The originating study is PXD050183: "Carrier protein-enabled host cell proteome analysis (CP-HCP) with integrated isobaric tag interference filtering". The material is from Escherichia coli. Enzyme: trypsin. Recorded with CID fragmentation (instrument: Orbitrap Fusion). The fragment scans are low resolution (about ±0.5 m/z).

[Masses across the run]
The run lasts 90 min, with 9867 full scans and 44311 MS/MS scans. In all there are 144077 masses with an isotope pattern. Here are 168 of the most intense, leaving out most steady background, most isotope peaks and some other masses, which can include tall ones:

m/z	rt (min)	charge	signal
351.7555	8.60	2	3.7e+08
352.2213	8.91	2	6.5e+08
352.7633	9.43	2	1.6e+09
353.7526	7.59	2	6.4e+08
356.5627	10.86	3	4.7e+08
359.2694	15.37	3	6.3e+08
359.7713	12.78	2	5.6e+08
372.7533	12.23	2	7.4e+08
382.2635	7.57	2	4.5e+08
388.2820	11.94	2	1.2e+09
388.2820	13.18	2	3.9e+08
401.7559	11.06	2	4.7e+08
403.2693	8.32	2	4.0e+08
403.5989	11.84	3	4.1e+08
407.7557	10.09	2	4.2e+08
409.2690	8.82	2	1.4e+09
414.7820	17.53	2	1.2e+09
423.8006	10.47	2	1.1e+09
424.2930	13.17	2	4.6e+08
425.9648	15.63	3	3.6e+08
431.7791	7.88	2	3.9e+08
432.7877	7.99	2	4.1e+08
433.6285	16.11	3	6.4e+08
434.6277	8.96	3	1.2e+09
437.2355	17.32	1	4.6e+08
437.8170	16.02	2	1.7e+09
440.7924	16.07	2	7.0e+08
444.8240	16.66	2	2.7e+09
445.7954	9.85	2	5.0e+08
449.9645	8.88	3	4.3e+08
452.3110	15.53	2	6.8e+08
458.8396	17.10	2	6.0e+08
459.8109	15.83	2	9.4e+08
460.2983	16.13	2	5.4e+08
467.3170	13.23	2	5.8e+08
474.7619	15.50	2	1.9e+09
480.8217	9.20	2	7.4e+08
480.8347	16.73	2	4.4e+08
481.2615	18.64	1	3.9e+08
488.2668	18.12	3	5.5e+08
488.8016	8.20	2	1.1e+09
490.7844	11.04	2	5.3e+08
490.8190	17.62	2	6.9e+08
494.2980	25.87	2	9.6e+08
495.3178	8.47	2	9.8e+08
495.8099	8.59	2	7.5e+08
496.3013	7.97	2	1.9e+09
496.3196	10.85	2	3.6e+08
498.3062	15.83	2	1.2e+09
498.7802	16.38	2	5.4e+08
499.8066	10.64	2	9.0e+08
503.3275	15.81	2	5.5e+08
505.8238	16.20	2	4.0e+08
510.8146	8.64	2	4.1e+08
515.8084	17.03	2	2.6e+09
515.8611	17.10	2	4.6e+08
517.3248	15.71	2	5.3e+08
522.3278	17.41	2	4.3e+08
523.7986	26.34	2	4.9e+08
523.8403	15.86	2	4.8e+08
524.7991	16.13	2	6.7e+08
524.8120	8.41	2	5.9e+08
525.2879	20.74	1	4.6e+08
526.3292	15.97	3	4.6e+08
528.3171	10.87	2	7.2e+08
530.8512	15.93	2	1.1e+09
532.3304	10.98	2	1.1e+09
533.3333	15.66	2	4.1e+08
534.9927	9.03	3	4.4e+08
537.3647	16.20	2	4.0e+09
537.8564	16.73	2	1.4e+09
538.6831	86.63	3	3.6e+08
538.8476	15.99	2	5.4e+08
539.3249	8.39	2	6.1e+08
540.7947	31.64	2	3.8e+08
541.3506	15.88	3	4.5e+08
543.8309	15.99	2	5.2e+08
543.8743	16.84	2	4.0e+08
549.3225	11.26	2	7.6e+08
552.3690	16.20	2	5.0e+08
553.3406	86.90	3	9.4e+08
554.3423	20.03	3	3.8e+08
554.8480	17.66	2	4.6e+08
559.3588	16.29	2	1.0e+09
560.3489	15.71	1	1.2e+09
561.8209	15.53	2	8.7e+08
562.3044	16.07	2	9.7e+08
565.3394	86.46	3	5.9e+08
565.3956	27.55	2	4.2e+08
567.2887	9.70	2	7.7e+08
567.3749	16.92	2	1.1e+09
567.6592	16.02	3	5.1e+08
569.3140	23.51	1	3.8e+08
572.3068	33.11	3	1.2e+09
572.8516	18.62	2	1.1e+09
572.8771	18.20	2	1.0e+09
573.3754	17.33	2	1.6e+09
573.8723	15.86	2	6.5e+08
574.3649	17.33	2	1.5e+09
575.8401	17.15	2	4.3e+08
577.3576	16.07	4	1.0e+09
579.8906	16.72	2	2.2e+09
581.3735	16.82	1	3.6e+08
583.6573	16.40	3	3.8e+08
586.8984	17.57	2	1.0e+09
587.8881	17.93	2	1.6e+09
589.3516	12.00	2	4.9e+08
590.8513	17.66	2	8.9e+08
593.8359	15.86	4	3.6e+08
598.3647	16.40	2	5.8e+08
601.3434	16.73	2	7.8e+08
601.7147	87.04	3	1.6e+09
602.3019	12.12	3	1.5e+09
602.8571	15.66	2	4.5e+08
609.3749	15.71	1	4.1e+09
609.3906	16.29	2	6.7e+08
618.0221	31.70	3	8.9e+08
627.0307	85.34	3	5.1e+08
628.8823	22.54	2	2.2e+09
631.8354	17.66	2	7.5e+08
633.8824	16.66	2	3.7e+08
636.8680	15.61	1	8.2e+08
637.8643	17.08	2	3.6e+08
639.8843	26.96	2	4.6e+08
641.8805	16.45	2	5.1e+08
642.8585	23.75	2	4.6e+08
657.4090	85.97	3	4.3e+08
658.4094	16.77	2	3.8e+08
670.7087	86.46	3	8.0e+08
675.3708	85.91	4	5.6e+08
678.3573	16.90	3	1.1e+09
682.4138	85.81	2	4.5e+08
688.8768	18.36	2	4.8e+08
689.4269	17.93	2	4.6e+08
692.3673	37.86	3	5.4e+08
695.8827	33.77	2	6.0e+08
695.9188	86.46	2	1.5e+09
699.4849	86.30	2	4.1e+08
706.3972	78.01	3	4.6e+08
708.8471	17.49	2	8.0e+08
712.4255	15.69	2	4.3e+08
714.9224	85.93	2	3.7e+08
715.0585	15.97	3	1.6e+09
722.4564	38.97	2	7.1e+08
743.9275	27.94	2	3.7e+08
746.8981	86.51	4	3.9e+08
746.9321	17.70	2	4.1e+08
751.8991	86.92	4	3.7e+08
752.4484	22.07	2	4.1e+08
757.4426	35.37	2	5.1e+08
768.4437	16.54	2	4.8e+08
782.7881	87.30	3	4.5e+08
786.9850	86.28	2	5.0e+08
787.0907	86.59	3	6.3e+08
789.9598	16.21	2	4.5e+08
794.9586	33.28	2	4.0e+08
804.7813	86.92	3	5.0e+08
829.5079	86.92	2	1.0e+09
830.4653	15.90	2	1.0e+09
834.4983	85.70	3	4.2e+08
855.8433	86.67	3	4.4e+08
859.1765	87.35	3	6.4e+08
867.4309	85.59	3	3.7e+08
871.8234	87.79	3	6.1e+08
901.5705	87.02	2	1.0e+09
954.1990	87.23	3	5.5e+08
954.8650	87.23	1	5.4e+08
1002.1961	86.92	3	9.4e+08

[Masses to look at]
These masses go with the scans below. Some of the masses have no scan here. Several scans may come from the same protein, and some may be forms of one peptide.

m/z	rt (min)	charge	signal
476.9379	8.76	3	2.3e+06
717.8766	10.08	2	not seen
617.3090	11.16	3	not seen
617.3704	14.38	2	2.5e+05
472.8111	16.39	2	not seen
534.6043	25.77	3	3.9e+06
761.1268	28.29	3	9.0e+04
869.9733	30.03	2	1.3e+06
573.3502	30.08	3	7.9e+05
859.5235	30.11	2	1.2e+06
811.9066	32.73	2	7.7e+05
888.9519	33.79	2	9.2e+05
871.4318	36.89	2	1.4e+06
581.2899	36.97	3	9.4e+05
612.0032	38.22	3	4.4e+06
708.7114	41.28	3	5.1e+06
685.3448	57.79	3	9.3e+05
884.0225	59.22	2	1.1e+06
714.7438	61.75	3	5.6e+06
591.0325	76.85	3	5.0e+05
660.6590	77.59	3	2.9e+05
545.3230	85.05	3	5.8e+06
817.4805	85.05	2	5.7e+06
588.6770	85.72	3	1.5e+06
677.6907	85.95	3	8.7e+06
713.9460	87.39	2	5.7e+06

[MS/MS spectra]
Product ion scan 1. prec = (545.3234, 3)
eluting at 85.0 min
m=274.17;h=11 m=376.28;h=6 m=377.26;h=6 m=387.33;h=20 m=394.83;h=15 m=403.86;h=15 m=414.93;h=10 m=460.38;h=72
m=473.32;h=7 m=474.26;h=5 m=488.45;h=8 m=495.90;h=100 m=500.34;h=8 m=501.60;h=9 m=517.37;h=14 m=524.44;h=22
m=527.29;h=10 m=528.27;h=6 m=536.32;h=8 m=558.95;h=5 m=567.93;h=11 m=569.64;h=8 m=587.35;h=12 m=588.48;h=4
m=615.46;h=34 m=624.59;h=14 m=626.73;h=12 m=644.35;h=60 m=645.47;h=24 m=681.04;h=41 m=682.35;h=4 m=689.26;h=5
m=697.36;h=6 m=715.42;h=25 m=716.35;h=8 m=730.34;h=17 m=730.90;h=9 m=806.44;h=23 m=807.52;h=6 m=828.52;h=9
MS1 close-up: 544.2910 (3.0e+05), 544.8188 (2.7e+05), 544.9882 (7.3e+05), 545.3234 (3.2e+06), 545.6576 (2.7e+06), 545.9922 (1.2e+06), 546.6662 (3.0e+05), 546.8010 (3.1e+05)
Plausible peptides:
1. (tmt)-FGGESVLAGSIIVR (firm)
From: Large ribosomal subunit protein bL27 (rpmA, P0A7M0)
Fragment matches: b8++ (495.90), b7++ (460.38), y6 (644.35), b12++ (681.04), b11-H2O++ (615.46), y7 (715.42), y6 M+1 (645.47), b6 (806.44), b9++ (524.44), y3 (387.33), b13++ (730.34), b6++ (403.86), b11++ (624.59), y5 (587.35), y2 (274.17), b10++ (567.93), y8++ (414.93), y8 (828.52), y4 (500.34), y7 M+1 (716.35), b3-H2O (473.32), y7-H2O (697.36), b6 M+1 (807.52), b1 (377.26), b10-H2O++ (558.95), b5-H2O (689.26), y5 M+1 (588.48)

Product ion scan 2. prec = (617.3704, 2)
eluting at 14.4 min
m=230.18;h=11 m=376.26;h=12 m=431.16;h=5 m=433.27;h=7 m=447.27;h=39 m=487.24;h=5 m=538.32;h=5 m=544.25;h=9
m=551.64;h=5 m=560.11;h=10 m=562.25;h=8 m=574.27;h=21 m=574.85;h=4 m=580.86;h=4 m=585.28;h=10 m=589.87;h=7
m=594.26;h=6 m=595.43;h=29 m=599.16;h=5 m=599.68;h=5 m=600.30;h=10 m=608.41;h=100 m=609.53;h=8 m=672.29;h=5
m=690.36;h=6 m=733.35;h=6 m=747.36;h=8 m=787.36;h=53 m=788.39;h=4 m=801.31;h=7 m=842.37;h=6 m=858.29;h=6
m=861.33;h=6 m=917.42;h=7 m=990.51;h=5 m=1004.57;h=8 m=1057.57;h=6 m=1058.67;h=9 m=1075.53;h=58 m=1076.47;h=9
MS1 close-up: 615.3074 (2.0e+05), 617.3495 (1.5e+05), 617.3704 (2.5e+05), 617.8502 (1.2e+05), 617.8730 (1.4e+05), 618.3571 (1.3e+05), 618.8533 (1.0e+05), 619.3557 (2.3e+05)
Plausible peptides:
1. (tmt)-SNLQDAK(tmt) (firm)
From: RNA polymerase sigma-54 factor (rpoN, P24255)
Fragment matches: p-H2O++ (608.41), b5 (787.36), y2 (447.27), y1 (376.26), b3 (544.25), y3 (562.25), y6 (917.42), b6 (858.29), y4 (690.36), b2 (431.16), b5 M+1 (788.39)

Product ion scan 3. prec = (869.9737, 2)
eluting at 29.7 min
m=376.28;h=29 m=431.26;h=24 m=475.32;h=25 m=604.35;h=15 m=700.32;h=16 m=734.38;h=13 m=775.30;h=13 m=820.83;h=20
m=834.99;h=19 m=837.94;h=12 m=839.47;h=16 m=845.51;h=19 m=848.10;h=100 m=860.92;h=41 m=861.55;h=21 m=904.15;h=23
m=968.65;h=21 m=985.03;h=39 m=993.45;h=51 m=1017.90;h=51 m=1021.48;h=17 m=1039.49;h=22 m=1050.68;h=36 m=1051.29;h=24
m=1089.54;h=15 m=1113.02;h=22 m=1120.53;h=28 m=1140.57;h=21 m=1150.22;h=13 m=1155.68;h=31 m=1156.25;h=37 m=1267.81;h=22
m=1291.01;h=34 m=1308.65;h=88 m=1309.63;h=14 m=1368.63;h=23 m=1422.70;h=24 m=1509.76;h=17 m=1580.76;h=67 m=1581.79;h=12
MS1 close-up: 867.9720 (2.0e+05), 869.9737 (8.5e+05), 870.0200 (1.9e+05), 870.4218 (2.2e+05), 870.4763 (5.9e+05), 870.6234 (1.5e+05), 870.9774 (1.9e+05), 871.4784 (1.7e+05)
Plausible peptides:
1. (tmt)-SNPATYTGVFTPVR (firm)
From: UvrABC system protein A (uvrA, Q8X5U9)
Fragment matches: y12 (1308.65), p-H2O++ (860.92), b9 (1120.53), y13 (1422.70), b2 (431.26), b11 (1368.63), y9 (1039.49), y10 (1140.57), b6-H2O (845.51), b8 (1021.48), b5 (700.32), y12 M+1 (1309.63), y7 (775.30)

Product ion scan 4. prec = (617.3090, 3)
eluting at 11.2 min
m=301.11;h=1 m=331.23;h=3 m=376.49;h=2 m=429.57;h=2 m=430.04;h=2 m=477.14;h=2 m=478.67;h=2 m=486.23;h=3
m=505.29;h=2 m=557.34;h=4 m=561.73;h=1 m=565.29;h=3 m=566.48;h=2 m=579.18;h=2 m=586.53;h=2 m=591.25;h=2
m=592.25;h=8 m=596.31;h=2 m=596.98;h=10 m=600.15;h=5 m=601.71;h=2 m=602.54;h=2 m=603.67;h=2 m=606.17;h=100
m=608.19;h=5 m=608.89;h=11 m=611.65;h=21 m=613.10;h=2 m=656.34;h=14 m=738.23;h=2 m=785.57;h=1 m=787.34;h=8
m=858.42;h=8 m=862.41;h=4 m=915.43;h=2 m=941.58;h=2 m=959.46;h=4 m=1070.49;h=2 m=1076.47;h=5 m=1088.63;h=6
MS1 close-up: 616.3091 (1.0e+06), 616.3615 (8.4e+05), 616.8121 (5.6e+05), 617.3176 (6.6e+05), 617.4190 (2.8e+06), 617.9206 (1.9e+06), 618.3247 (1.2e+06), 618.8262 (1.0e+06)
Plausible peptides: unidentified

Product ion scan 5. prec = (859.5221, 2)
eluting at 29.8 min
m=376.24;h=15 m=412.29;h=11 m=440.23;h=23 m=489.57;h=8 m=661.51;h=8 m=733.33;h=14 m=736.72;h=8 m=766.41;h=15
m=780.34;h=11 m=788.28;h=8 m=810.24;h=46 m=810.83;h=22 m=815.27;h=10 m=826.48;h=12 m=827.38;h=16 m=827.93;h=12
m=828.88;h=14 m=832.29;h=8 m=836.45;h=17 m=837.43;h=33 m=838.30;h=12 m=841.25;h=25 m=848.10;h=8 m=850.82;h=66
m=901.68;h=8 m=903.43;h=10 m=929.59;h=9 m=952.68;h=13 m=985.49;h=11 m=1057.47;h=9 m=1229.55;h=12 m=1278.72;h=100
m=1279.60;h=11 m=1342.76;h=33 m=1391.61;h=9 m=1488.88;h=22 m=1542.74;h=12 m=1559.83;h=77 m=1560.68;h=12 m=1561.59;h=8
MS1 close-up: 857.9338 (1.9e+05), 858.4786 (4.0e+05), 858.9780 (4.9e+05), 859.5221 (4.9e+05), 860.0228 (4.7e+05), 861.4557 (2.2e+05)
Plausible peptides:
1. (tmt)-PLPTQYQTAIK(tmt) (firm)
From: RNA polymerase-associated protein RapA (rapA, P60241)
Fragment matches: y9 (1278.72), p-H2O++ (850.82), b10 (1342.76), b2 (440.23), y1 (376.24), b5 (766.41), y6 (952.68), b9 (1229.55), y9 M+1 (1279.60), a2 (412.29), b7 (1057.47), b6 (929.59), y4 (661.51), y2 (489.57)

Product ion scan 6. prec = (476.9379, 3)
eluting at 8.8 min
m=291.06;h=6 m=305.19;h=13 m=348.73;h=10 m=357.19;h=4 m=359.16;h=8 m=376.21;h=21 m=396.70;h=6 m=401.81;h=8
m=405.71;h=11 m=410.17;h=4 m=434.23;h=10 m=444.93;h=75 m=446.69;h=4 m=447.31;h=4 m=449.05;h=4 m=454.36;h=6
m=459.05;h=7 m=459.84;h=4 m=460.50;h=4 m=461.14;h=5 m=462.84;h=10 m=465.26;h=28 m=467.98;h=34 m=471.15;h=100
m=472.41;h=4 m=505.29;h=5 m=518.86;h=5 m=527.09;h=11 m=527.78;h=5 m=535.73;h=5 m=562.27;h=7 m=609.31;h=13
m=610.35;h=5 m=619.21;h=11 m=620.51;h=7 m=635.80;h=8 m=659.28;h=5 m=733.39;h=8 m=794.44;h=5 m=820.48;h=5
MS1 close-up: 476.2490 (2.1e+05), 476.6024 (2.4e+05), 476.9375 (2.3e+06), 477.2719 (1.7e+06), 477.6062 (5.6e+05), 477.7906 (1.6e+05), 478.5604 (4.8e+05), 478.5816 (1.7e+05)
Plausible peptides:
1. (tmt)-EIHSNGGEK(tmt) (firm)
From: RNA polymerase-associated protein RapA (rapA, P60241)
Fragment matches: p-H2O+++ (471.15), y1 (376.21), b3++ (305.19), b3 (609.31), y4 (619.21), b5++ (405.71), b4++ (348.73), b6++ (434.23), b7++ (462.84), y6-H2O++ (401.81), b1 (359.16), y5 (733.39), y3 (562.27), y2 (505.29), y6 (820.48), y8++ (535.73), b3 M+1 (610.35)

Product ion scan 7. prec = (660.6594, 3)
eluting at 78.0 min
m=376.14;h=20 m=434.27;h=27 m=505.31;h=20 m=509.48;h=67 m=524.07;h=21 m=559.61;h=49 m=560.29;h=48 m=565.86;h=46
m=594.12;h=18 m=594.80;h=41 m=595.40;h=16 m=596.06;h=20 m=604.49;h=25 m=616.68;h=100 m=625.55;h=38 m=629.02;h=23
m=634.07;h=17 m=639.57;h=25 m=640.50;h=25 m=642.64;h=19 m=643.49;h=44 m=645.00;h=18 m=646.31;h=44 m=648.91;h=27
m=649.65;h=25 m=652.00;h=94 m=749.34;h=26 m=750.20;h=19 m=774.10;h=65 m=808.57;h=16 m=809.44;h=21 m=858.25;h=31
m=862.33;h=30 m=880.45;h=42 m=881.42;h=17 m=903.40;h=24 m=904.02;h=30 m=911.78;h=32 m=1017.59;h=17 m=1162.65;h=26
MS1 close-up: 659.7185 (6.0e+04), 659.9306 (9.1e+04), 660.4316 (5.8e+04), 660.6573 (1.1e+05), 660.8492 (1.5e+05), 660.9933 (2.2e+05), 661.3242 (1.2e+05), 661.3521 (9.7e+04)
Plausible peptides:
1. (tmt)-NVNMMEVAIDEAC(cam)VR (good)
From: Phosphate-specific transport system accessory protein PhoU (phoU, P0A9K7)
Fragment matches: b9++ (616.68), b12++ (774.10), b8++ (559.61), y7 (862.33), y3 (434.27), y6 (749.34), b14++ (903.40), y4 (505.31), y5 (634.07)

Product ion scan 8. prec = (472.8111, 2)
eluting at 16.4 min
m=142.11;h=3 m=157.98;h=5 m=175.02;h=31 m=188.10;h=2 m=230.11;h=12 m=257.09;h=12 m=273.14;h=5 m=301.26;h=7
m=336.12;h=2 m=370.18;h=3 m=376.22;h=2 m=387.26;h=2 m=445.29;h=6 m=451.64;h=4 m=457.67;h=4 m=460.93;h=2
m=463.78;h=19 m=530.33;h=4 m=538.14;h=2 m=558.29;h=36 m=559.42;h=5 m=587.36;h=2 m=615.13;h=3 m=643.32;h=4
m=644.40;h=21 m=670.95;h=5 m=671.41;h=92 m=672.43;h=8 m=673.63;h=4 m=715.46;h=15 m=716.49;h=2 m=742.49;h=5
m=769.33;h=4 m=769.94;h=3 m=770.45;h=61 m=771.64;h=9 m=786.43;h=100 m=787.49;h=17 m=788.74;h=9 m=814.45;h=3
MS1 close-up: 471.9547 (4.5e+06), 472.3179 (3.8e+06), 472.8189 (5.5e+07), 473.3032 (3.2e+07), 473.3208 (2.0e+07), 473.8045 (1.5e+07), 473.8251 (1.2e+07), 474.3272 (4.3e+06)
Against scan 1, this peptide measures about 689.34 Da lighter. Shared peaks include scan 1's y3, y5 and y6.
Plausible peptides:
1. (tmt)-AGSIIVR (firm)
From: Large ribosomal subunit protein bL27 (rpmA, P0A7M0)
Fragment matches: b5 (671.41), b6 (770.45), b4 (558.29), y1 (175.02), y6 (644.40), p-H2O++ (463.78), y2-NH3 (257.09), b6 M+1 (771.64), b5 M+1 (672.43), b1 (301.26), b3 (445.29), y1-NH3 (157.98), a6 (742.49), a1 (273.14), b4 M+1 (559.42), a4 (530.33), y3-NH3 (370.18), y5 (587.36), y3 (387.26)

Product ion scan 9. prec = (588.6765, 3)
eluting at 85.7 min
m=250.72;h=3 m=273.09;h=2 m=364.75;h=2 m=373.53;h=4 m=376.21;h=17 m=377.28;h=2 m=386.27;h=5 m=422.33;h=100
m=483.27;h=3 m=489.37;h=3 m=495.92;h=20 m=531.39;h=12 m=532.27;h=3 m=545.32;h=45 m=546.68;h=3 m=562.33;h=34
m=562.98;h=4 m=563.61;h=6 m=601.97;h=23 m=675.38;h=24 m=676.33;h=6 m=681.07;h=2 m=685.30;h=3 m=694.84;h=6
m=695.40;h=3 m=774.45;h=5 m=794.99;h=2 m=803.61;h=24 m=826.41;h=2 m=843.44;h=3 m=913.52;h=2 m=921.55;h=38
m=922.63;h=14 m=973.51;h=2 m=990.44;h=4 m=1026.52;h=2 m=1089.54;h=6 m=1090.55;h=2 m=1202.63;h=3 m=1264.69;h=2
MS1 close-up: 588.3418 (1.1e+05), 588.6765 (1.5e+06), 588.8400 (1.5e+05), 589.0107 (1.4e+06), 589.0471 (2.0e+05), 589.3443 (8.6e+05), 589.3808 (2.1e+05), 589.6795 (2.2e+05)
Plausible peptides:
1. (tmt)-RNPMDFVLWK(tmt) (firm)
From: Cysteine--tRNA ligase (cysS, P21888)
Fragment matches: b5++ (422.33), b7++ (545.32), y5 (921.55), y2 (562.33), y3 (675.38), b8++ (601.97), b6++ (495.92), y1 (376.21), y5 M+1 (922.63), b9++ (694.84), y3 M+1 (676.33), b7 (1089.54), b1 (386.27), y4 (774.45), b6 (990.44), b2++ (250.72), b8 (1202.63), b5 (843.44), b2-NH3 (483.27), b5-NH3 (826.41), y8 (1264.69), y1 M+1 (377.28), b7 M+1 (1090.55)

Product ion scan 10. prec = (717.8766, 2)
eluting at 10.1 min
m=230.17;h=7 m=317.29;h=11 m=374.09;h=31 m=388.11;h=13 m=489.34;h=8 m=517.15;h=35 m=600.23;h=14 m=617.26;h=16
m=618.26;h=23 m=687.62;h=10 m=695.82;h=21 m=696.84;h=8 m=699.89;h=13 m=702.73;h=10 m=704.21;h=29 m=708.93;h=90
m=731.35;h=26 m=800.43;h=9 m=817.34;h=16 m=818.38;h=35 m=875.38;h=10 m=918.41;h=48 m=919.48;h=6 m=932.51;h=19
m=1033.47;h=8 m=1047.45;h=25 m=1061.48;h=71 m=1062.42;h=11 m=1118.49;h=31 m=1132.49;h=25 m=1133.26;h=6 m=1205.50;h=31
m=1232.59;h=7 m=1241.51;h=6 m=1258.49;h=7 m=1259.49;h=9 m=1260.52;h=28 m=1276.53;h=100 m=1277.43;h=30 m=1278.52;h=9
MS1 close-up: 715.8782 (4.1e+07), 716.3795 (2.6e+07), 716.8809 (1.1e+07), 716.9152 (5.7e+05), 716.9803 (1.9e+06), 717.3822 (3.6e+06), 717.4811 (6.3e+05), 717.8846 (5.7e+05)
Plausible peptides:
1. (tmt)-SAETLSGGEAQR (firm)
From: UvrABC system protein A (uvrA, Q8X5U9)
Fragment matches: p-H2O++ (708.93), b9 (1061.48), y9 (918.41), b6 (818.38), b3 (517.15), y11 (1118.49), y3 (374.09), y7 (704.21), b11 (1260.52), b5 (731.35), b10 (1132.49), y10 (1047.45), b4 (618.26), b8 (932.51), y6 (617.26), y8 (817.34), b4-H2O or y6-NH3 (600.23), b2 (388.11), b9 M+1 (1062.42), b1 (317.29), b7 (875.38), b6-H2O (800.43), a3 (489.34), a9 (1033.47), a11 (1232.59), y9 M+1 (919.48)

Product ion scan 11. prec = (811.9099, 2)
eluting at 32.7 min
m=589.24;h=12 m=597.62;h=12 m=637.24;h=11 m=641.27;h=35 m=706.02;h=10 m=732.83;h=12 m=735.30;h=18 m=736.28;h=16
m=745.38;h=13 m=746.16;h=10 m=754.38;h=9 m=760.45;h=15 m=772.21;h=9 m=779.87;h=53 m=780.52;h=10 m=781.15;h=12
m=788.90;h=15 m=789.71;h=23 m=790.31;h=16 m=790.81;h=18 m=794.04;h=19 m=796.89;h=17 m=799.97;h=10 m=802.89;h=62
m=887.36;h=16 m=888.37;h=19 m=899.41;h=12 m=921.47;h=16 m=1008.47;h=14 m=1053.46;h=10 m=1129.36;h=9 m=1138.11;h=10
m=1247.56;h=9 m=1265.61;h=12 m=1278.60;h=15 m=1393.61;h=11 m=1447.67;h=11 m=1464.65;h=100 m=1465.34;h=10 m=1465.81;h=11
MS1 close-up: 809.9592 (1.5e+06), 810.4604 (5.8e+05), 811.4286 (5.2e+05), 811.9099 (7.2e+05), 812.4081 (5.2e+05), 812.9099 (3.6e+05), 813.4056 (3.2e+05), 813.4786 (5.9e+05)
Plausible peptides: no peptide assigned

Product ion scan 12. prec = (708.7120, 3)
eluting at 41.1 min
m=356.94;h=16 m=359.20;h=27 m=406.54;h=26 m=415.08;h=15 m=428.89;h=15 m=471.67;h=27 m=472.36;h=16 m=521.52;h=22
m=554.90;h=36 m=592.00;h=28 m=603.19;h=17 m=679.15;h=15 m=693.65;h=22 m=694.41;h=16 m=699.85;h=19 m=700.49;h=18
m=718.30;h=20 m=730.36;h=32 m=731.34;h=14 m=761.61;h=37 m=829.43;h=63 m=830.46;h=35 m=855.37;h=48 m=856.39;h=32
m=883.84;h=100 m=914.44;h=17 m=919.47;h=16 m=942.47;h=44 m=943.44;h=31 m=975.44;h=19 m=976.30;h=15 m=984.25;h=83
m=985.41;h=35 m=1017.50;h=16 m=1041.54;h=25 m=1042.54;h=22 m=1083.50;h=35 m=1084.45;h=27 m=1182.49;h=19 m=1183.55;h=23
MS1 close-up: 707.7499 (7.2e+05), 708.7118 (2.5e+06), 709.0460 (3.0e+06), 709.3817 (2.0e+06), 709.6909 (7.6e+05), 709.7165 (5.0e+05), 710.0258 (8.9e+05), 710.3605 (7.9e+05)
Plausible peptides:
1. (tmt)-DLGNTVIVVEHDEDAIR (firm)
From: UvrABC system protein A (uvrA, Q8X5U9)
Fragment matches: b14++ (883.84), b6 (829.43), y7 (855.37), b7 (942.47), b12++ (761.61), y9 (1083.50), b6 M+1 (830.46), b5 (730.36), y7 M+1 (856.39), b7 M+1 (943.44), y10++ (592.00), y3 (359.20), y9 M+1 (1084.45), b8 (1041.54), b8++ (521.52), y6 (718.30), b16++ (975.44), y10 (1182.49), y5 (603.19), b5 M+1 (731.34)

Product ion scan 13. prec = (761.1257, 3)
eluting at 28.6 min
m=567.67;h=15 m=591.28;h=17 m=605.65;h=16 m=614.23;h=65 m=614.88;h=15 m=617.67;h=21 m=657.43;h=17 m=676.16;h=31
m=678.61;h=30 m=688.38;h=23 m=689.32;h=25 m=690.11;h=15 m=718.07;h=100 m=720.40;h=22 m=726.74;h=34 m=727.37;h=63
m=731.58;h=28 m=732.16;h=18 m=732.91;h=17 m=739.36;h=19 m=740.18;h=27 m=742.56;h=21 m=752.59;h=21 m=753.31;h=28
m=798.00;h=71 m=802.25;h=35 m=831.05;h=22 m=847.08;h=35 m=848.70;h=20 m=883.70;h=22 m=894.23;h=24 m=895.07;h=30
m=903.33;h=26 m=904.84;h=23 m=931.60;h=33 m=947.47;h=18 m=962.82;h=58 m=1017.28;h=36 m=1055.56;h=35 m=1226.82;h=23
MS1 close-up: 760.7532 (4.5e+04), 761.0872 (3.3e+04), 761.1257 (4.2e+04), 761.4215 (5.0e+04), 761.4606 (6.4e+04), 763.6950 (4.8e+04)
Plausible peptides: no reliable match

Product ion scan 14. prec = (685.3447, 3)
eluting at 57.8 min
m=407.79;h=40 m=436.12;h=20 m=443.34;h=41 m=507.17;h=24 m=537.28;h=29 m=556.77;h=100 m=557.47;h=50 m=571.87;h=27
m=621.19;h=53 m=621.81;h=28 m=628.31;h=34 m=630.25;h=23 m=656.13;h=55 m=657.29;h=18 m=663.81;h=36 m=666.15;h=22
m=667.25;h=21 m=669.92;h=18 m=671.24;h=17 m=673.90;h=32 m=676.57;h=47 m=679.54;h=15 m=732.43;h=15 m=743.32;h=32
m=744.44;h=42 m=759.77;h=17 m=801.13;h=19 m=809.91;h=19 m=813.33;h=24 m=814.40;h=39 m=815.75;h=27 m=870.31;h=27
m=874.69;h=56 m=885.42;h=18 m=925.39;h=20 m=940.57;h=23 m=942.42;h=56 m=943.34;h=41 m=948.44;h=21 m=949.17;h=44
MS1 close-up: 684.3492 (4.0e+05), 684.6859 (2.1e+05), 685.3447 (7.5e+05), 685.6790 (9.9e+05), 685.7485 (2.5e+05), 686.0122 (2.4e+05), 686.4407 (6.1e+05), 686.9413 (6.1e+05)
Plausible peptides:
1. (tmt)-N(deam)GNNLAAQVEFETFNR (tentative)
2. (tmt)-NGNN(deam)LAAQVEFETFNR (speculative)
3. (tmt)-NGN(deam)NLAAQVEFETFNR (speculative)
From: RNA polymerase-associated protein RapA (rapA, P60241)
Fragment matches (best match): b9++ (556.77), y7 (942.42), y11++ (656.13), y7 M+1 (943.34), b6 (814.40), b5 (743.32), y4 (537.28), b10++ (621.81), y6 (813.33), b8++ (507.17), b4 (630.25), b15++ (940.57), y5 (666.15), y7-NH3 (925.39), y3 (436.12), b13++ (809.91), b7 (885.42), p-H2O+++ (679.54)

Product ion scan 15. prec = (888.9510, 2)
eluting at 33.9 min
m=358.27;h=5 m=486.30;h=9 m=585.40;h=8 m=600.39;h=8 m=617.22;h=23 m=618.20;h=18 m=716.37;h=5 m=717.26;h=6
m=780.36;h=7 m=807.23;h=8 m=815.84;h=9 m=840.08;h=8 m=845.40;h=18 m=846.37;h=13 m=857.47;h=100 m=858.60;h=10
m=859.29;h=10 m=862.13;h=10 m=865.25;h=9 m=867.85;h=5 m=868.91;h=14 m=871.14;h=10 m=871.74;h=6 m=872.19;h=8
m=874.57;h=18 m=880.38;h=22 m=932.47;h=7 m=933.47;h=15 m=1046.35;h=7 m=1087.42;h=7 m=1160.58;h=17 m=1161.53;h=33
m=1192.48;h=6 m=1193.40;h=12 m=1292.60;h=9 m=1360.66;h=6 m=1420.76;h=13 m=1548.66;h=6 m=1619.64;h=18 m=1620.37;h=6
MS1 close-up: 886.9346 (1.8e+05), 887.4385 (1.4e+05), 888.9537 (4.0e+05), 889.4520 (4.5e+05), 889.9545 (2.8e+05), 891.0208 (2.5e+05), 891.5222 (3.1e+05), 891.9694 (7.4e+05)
Plausible peptides:
1. (tmt)-QQVMESLDQAGWR (firm)
From: RNA polymerase-associated protein RapA (rapA, P60241)
Fragment matches: y5 (617.22), b5 or y7 (845.40), b8 (1160.58), b2 (486.30), b3 (585.40), y10 (1192.48), b1 (358.27), b4 (716.37)

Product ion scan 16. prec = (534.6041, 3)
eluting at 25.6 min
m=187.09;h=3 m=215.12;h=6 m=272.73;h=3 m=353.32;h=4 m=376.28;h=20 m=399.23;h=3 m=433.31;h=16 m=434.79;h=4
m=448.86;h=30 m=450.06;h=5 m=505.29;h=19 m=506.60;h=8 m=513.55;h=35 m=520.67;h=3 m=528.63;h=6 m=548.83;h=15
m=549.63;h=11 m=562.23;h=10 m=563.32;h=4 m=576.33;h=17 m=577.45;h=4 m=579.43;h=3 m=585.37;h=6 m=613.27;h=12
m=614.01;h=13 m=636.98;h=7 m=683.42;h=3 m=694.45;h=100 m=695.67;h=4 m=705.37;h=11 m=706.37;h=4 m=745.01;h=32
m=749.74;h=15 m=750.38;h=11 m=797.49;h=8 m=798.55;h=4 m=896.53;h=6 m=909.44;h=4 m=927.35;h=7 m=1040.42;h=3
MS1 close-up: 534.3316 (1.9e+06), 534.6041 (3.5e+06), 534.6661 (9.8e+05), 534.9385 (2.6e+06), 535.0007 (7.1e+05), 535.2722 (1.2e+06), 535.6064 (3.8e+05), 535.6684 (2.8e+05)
Plausible peptides:
1. (tmt)-M(ox)APENHDGEK(tmt) (tentative)
From: Uncharacterized protein YchO (ychO, P39165), if the peptide is right
Fragment matches: y1 (376.28), y2 (505.29), b9++ (614.01), y9++ (613.27), y3 (562.23), p-H2O+++ (528.63), y3 M+1 (563.32), y7+++ (353.32), b7 (1040.42)

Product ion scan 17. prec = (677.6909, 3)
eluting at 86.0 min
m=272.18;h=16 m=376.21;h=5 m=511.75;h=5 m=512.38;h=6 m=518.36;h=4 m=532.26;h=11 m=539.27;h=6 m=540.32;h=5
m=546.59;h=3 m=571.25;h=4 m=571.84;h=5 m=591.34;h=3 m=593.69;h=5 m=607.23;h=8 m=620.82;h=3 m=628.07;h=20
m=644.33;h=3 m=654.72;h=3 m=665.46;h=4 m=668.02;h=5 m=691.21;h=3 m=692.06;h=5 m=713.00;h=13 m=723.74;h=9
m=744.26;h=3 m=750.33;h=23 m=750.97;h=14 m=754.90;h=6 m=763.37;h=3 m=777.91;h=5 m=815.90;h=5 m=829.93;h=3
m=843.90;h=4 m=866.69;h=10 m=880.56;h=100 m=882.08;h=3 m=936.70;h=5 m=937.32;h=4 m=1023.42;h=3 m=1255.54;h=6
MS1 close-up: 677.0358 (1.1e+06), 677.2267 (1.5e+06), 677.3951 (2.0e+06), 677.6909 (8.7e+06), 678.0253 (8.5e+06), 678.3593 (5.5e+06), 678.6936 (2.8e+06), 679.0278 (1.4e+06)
Plausible peptides:
1. (tmt)-DFDALNILRPDMEPR (good)
From: Cysteine--tRNA ligase (cysS, P21888)
Fragment matches: b13++ (880.56), b11++ (750.33), y2 (272.18), y12++ (713.00), y4 (532.26), b3 (607.23), b12++ (815.90), y14++ (843.90), y6 (744.26), y10++ (620.82), b9++ (644.33), a5 (763.37)

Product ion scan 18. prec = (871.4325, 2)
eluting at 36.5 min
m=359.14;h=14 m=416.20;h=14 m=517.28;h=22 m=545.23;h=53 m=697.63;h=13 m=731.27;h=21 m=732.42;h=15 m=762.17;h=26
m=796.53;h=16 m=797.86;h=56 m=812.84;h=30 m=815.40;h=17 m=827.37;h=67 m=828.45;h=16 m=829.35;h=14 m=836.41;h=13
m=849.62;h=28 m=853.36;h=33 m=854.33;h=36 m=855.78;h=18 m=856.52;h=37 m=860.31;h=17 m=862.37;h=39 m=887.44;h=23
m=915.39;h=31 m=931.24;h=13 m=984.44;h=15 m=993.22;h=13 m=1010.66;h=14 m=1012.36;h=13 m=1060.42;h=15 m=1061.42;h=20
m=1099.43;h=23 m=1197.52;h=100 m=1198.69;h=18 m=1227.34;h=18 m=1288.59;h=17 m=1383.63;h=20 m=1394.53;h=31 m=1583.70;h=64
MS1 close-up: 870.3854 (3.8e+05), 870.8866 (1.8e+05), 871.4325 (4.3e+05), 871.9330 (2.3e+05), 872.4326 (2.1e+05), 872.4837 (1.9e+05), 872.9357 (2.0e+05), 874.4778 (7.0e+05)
Plausible peptides:
1. (tmt)-EGEPSWPSPWGAGR (good)
From: Cysteine--tRNA ligase (cysS, P21888)
Fragment matches: y11 (1197.52), y8 (827.37), b3 (545.23), p-H2O++ (862.37), b6 (915.39), a6 (887.44), b8 (1099.43), a3 (517.28), y13 (1383.63), y11 M+1 (1198.69), y8 M+1 (828.45), a7 (984.44), b2 (416.20), b1 (359.14), b7 (1012.36)

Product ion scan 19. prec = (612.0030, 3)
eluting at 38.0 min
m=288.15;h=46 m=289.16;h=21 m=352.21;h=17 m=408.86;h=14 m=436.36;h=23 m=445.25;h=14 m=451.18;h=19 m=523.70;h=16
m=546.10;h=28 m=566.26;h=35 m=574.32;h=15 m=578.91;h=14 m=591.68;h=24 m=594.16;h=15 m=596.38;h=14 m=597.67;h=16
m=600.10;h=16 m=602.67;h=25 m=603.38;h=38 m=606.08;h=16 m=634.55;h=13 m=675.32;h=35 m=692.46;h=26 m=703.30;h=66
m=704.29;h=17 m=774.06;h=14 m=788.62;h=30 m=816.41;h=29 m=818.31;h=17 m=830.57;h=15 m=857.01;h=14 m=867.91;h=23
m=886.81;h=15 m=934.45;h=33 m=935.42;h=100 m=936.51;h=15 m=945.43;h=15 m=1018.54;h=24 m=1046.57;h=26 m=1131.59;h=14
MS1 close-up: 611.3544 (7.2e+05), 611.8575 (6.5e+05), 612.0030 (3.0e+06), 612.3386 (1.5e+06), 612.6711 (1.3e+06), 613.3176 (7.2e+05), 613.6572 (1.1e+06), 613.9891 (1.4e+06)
Plausible peptides:
1. (tmt)-STVGTITEIHDYLR (firm)
From: UvrABC system protein A (uvrA, Q8X5U9)
Fragment matches: y5 (703.30), y2 (288.15), y4 (566.26), b5 (675.32), b6 (788.62), y6 (816.41), b11++ (692.46), y8 (1046.57), b8 (1018.54), b7-H2O++ (436.36), y3 (451.18), y5++ (352.21), y5 M+1 (704.29), p-H2O+++ (606.08), y8++ (523.70), y7 (945.43), b4 (574.32), b13++ (830.57), b9 (1131.59), y6++ (408.86), b12++ (774.06), b7++ (445.25)

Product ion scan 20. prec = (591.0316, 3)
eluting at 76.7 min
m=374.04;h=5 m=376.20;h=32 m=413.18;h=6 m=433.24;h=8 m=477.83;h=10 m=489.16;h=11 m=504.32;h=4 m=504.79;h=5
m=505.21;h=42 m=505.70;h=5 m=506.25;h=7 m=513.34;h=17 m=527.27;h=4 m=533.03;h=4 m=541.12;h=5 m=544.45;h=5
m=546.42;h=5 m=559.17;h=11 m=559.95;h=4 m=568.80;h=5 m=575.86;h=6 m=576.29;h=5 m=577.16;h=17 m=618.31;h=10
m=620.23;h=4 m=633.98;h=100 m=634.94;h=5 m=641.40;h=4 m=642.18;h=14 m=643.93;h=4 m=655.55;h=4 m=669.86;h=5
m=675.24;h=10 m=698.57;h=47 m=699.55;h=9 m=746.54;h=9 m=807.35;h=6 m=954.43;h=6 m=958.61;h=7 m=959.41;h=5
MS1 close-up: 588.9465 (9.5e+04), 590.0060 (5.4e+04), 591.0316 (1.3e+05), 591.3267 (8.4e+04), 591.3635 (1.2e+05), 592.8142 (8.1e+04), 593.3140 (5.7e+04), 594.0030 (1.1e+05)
Plausible peptides:
1. (tmt)-AILQLGEAQIEK(tmt) (firm)
From: RNA polymerase-associated protein RapA (rapA, P60241)
Fragment matches: b10++ (633.98), b11++ (698.57), y2 (505.21), y1 (376.20), b8++ (513.34), b9++ (577.16), y8++ (559.17), y3 (618.31), b7++ (477.83), y4 (746.54), b7 (954.43), b6++ (413.18), b3 (527.27), b4 (655.55)

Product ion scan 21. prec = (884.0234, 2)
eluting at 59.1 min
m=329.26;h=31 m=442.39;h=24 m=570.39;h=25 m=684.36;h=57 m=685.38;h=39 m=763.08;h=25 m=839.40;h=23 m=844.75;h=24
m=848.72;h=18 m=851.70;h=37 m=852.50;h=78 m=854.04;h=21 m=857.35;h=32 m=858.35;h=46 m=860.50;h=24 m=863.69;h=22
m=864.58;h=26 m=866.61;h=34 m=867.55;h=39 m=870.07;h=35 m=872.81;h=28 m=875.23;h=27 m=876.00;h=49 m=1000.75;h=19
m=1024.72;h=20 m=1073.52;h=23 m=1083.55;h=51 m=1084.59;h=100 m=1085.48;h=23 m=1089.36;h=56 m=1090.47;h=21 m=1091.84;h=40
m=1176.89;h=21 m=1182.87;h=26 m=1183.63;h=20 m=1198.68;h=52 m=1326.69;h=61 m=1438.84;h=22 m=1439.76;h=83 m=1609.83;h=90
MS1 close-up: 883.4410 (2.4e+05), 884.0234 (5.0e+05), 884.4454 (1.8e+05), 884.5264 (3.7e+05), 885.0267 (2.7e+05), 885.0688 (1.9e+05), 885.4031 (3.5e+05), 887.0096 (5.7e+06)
Plausible peptides:
1. (tmt)-VIQNPELSLAGGAIR (good)
From: UvrABC system protein A (uvrA, Q8X5U9)
Fragment matches: b4 (684.36), y11 (1083.55), p-NH3++ (876.00), y9 (857.35), b1 (329.26), p-H2O++ (875.23), b3 (570.39), b2 (442.39), y9-H2O (839.40), y14 (1438.84)

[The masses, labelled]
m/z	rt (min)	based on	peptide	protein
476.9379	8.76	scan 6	(tmt)-EIHSNGGEK(tmt)	rapA
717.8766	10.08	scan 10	(tmt)-SAETLSGGEAQR	uvrA
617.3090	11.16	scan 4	unassigned	-
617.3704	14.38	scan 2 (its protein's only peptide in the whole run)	(tmt)-SNLQDAK(tmt)	rpoN (rests on one peptide)
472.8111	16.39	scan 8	(tmt)-AGSIIVR	rpmA
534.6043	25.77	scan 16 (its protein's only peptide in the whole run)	(tmt)-M(ox)APENHDGEK(tmt) (only a guess)	ychO, if the peptide is right (rests on one peptide)
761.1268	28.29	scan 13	unassigned	-
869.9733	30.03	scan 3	(tmt)-SNPATYTGVFTPVR	uvrA
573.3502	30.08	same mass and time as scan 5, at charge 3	(tmt)-PLPTQYQTAIK(tmt)	rapA
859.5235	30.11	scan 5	(tmt)-PLPTQYQTAIK(tmt)	rapA
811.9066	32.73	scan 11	unassigned	-
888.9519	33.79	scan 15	(tmt)-QQVMESLDQAGWR	rapA
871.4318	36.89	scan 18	(tmt)-EGEPSWPSPWGAGR	cysS
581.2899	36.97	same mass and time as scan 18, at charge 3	(tmt)-EGEPSWPSPWGAGR	cysS
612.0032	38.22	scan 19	(tmt)-STVGTITEIHDYLR	uvrA
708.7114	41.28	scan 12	(tmt)-DLGNTVIVVEHDEDAIR	uvrA
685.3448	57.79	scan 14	(tmt)-N(deam)GNNLAAQVEFETFNR (site uncertain)	rapA
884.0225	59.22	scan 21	(tmt)-VIQNPELSLAGGAIR	uvrA
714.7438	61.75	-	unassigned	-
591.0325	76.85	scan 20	(tmt)-AILQLGEAQIEK(tmt)	rapA
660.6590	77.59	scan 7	(tmt)-NVNMMEVAIDEAC(cam)VR	phoU
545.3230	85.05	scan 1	(tmt)-FGGESVLAGSIIVR	rpmA
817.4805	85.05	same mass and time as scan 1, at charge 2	(tmt)-FGGESVLAGSIIVR	rpmA
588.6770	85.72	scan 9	(tmt)-RNPMDFVLWK(tmt)	cysS
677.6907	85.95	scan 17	(tmt)-DFDALNILRPDMEPR	cysS
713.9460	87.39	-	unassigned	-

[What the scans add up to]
- Scans 1 and 8: 2 peptides of Large ribosomal subunit protein bL27 (rpmA, P0A7M0). These scans cover residues 26-39 of its 85 residues.
- Scans 3, 10, 12, 19 and 21: 5 peptides of UvrABC system protein A (uvrA, Q8X5U9). These scans cover residues 96-109, 294-308, 483-494, 536-552 and 699-712 of its 940 residues.
- Scans 5, 6, 14, 15 and 20: 5 peptides of RNA polymerase-associated protein RapA (rapA, P60241). These scans cover residues 439-449, 690-698, 848-863, 886-897 and 944-956 of its 968 residues.
- Scans 9, 17 and 18: 3 peptides of Cysteine--tRNA ligase (cysS, P21888). These scans cover residues 99-113, 176-185 and 189-202 of its 461 residues.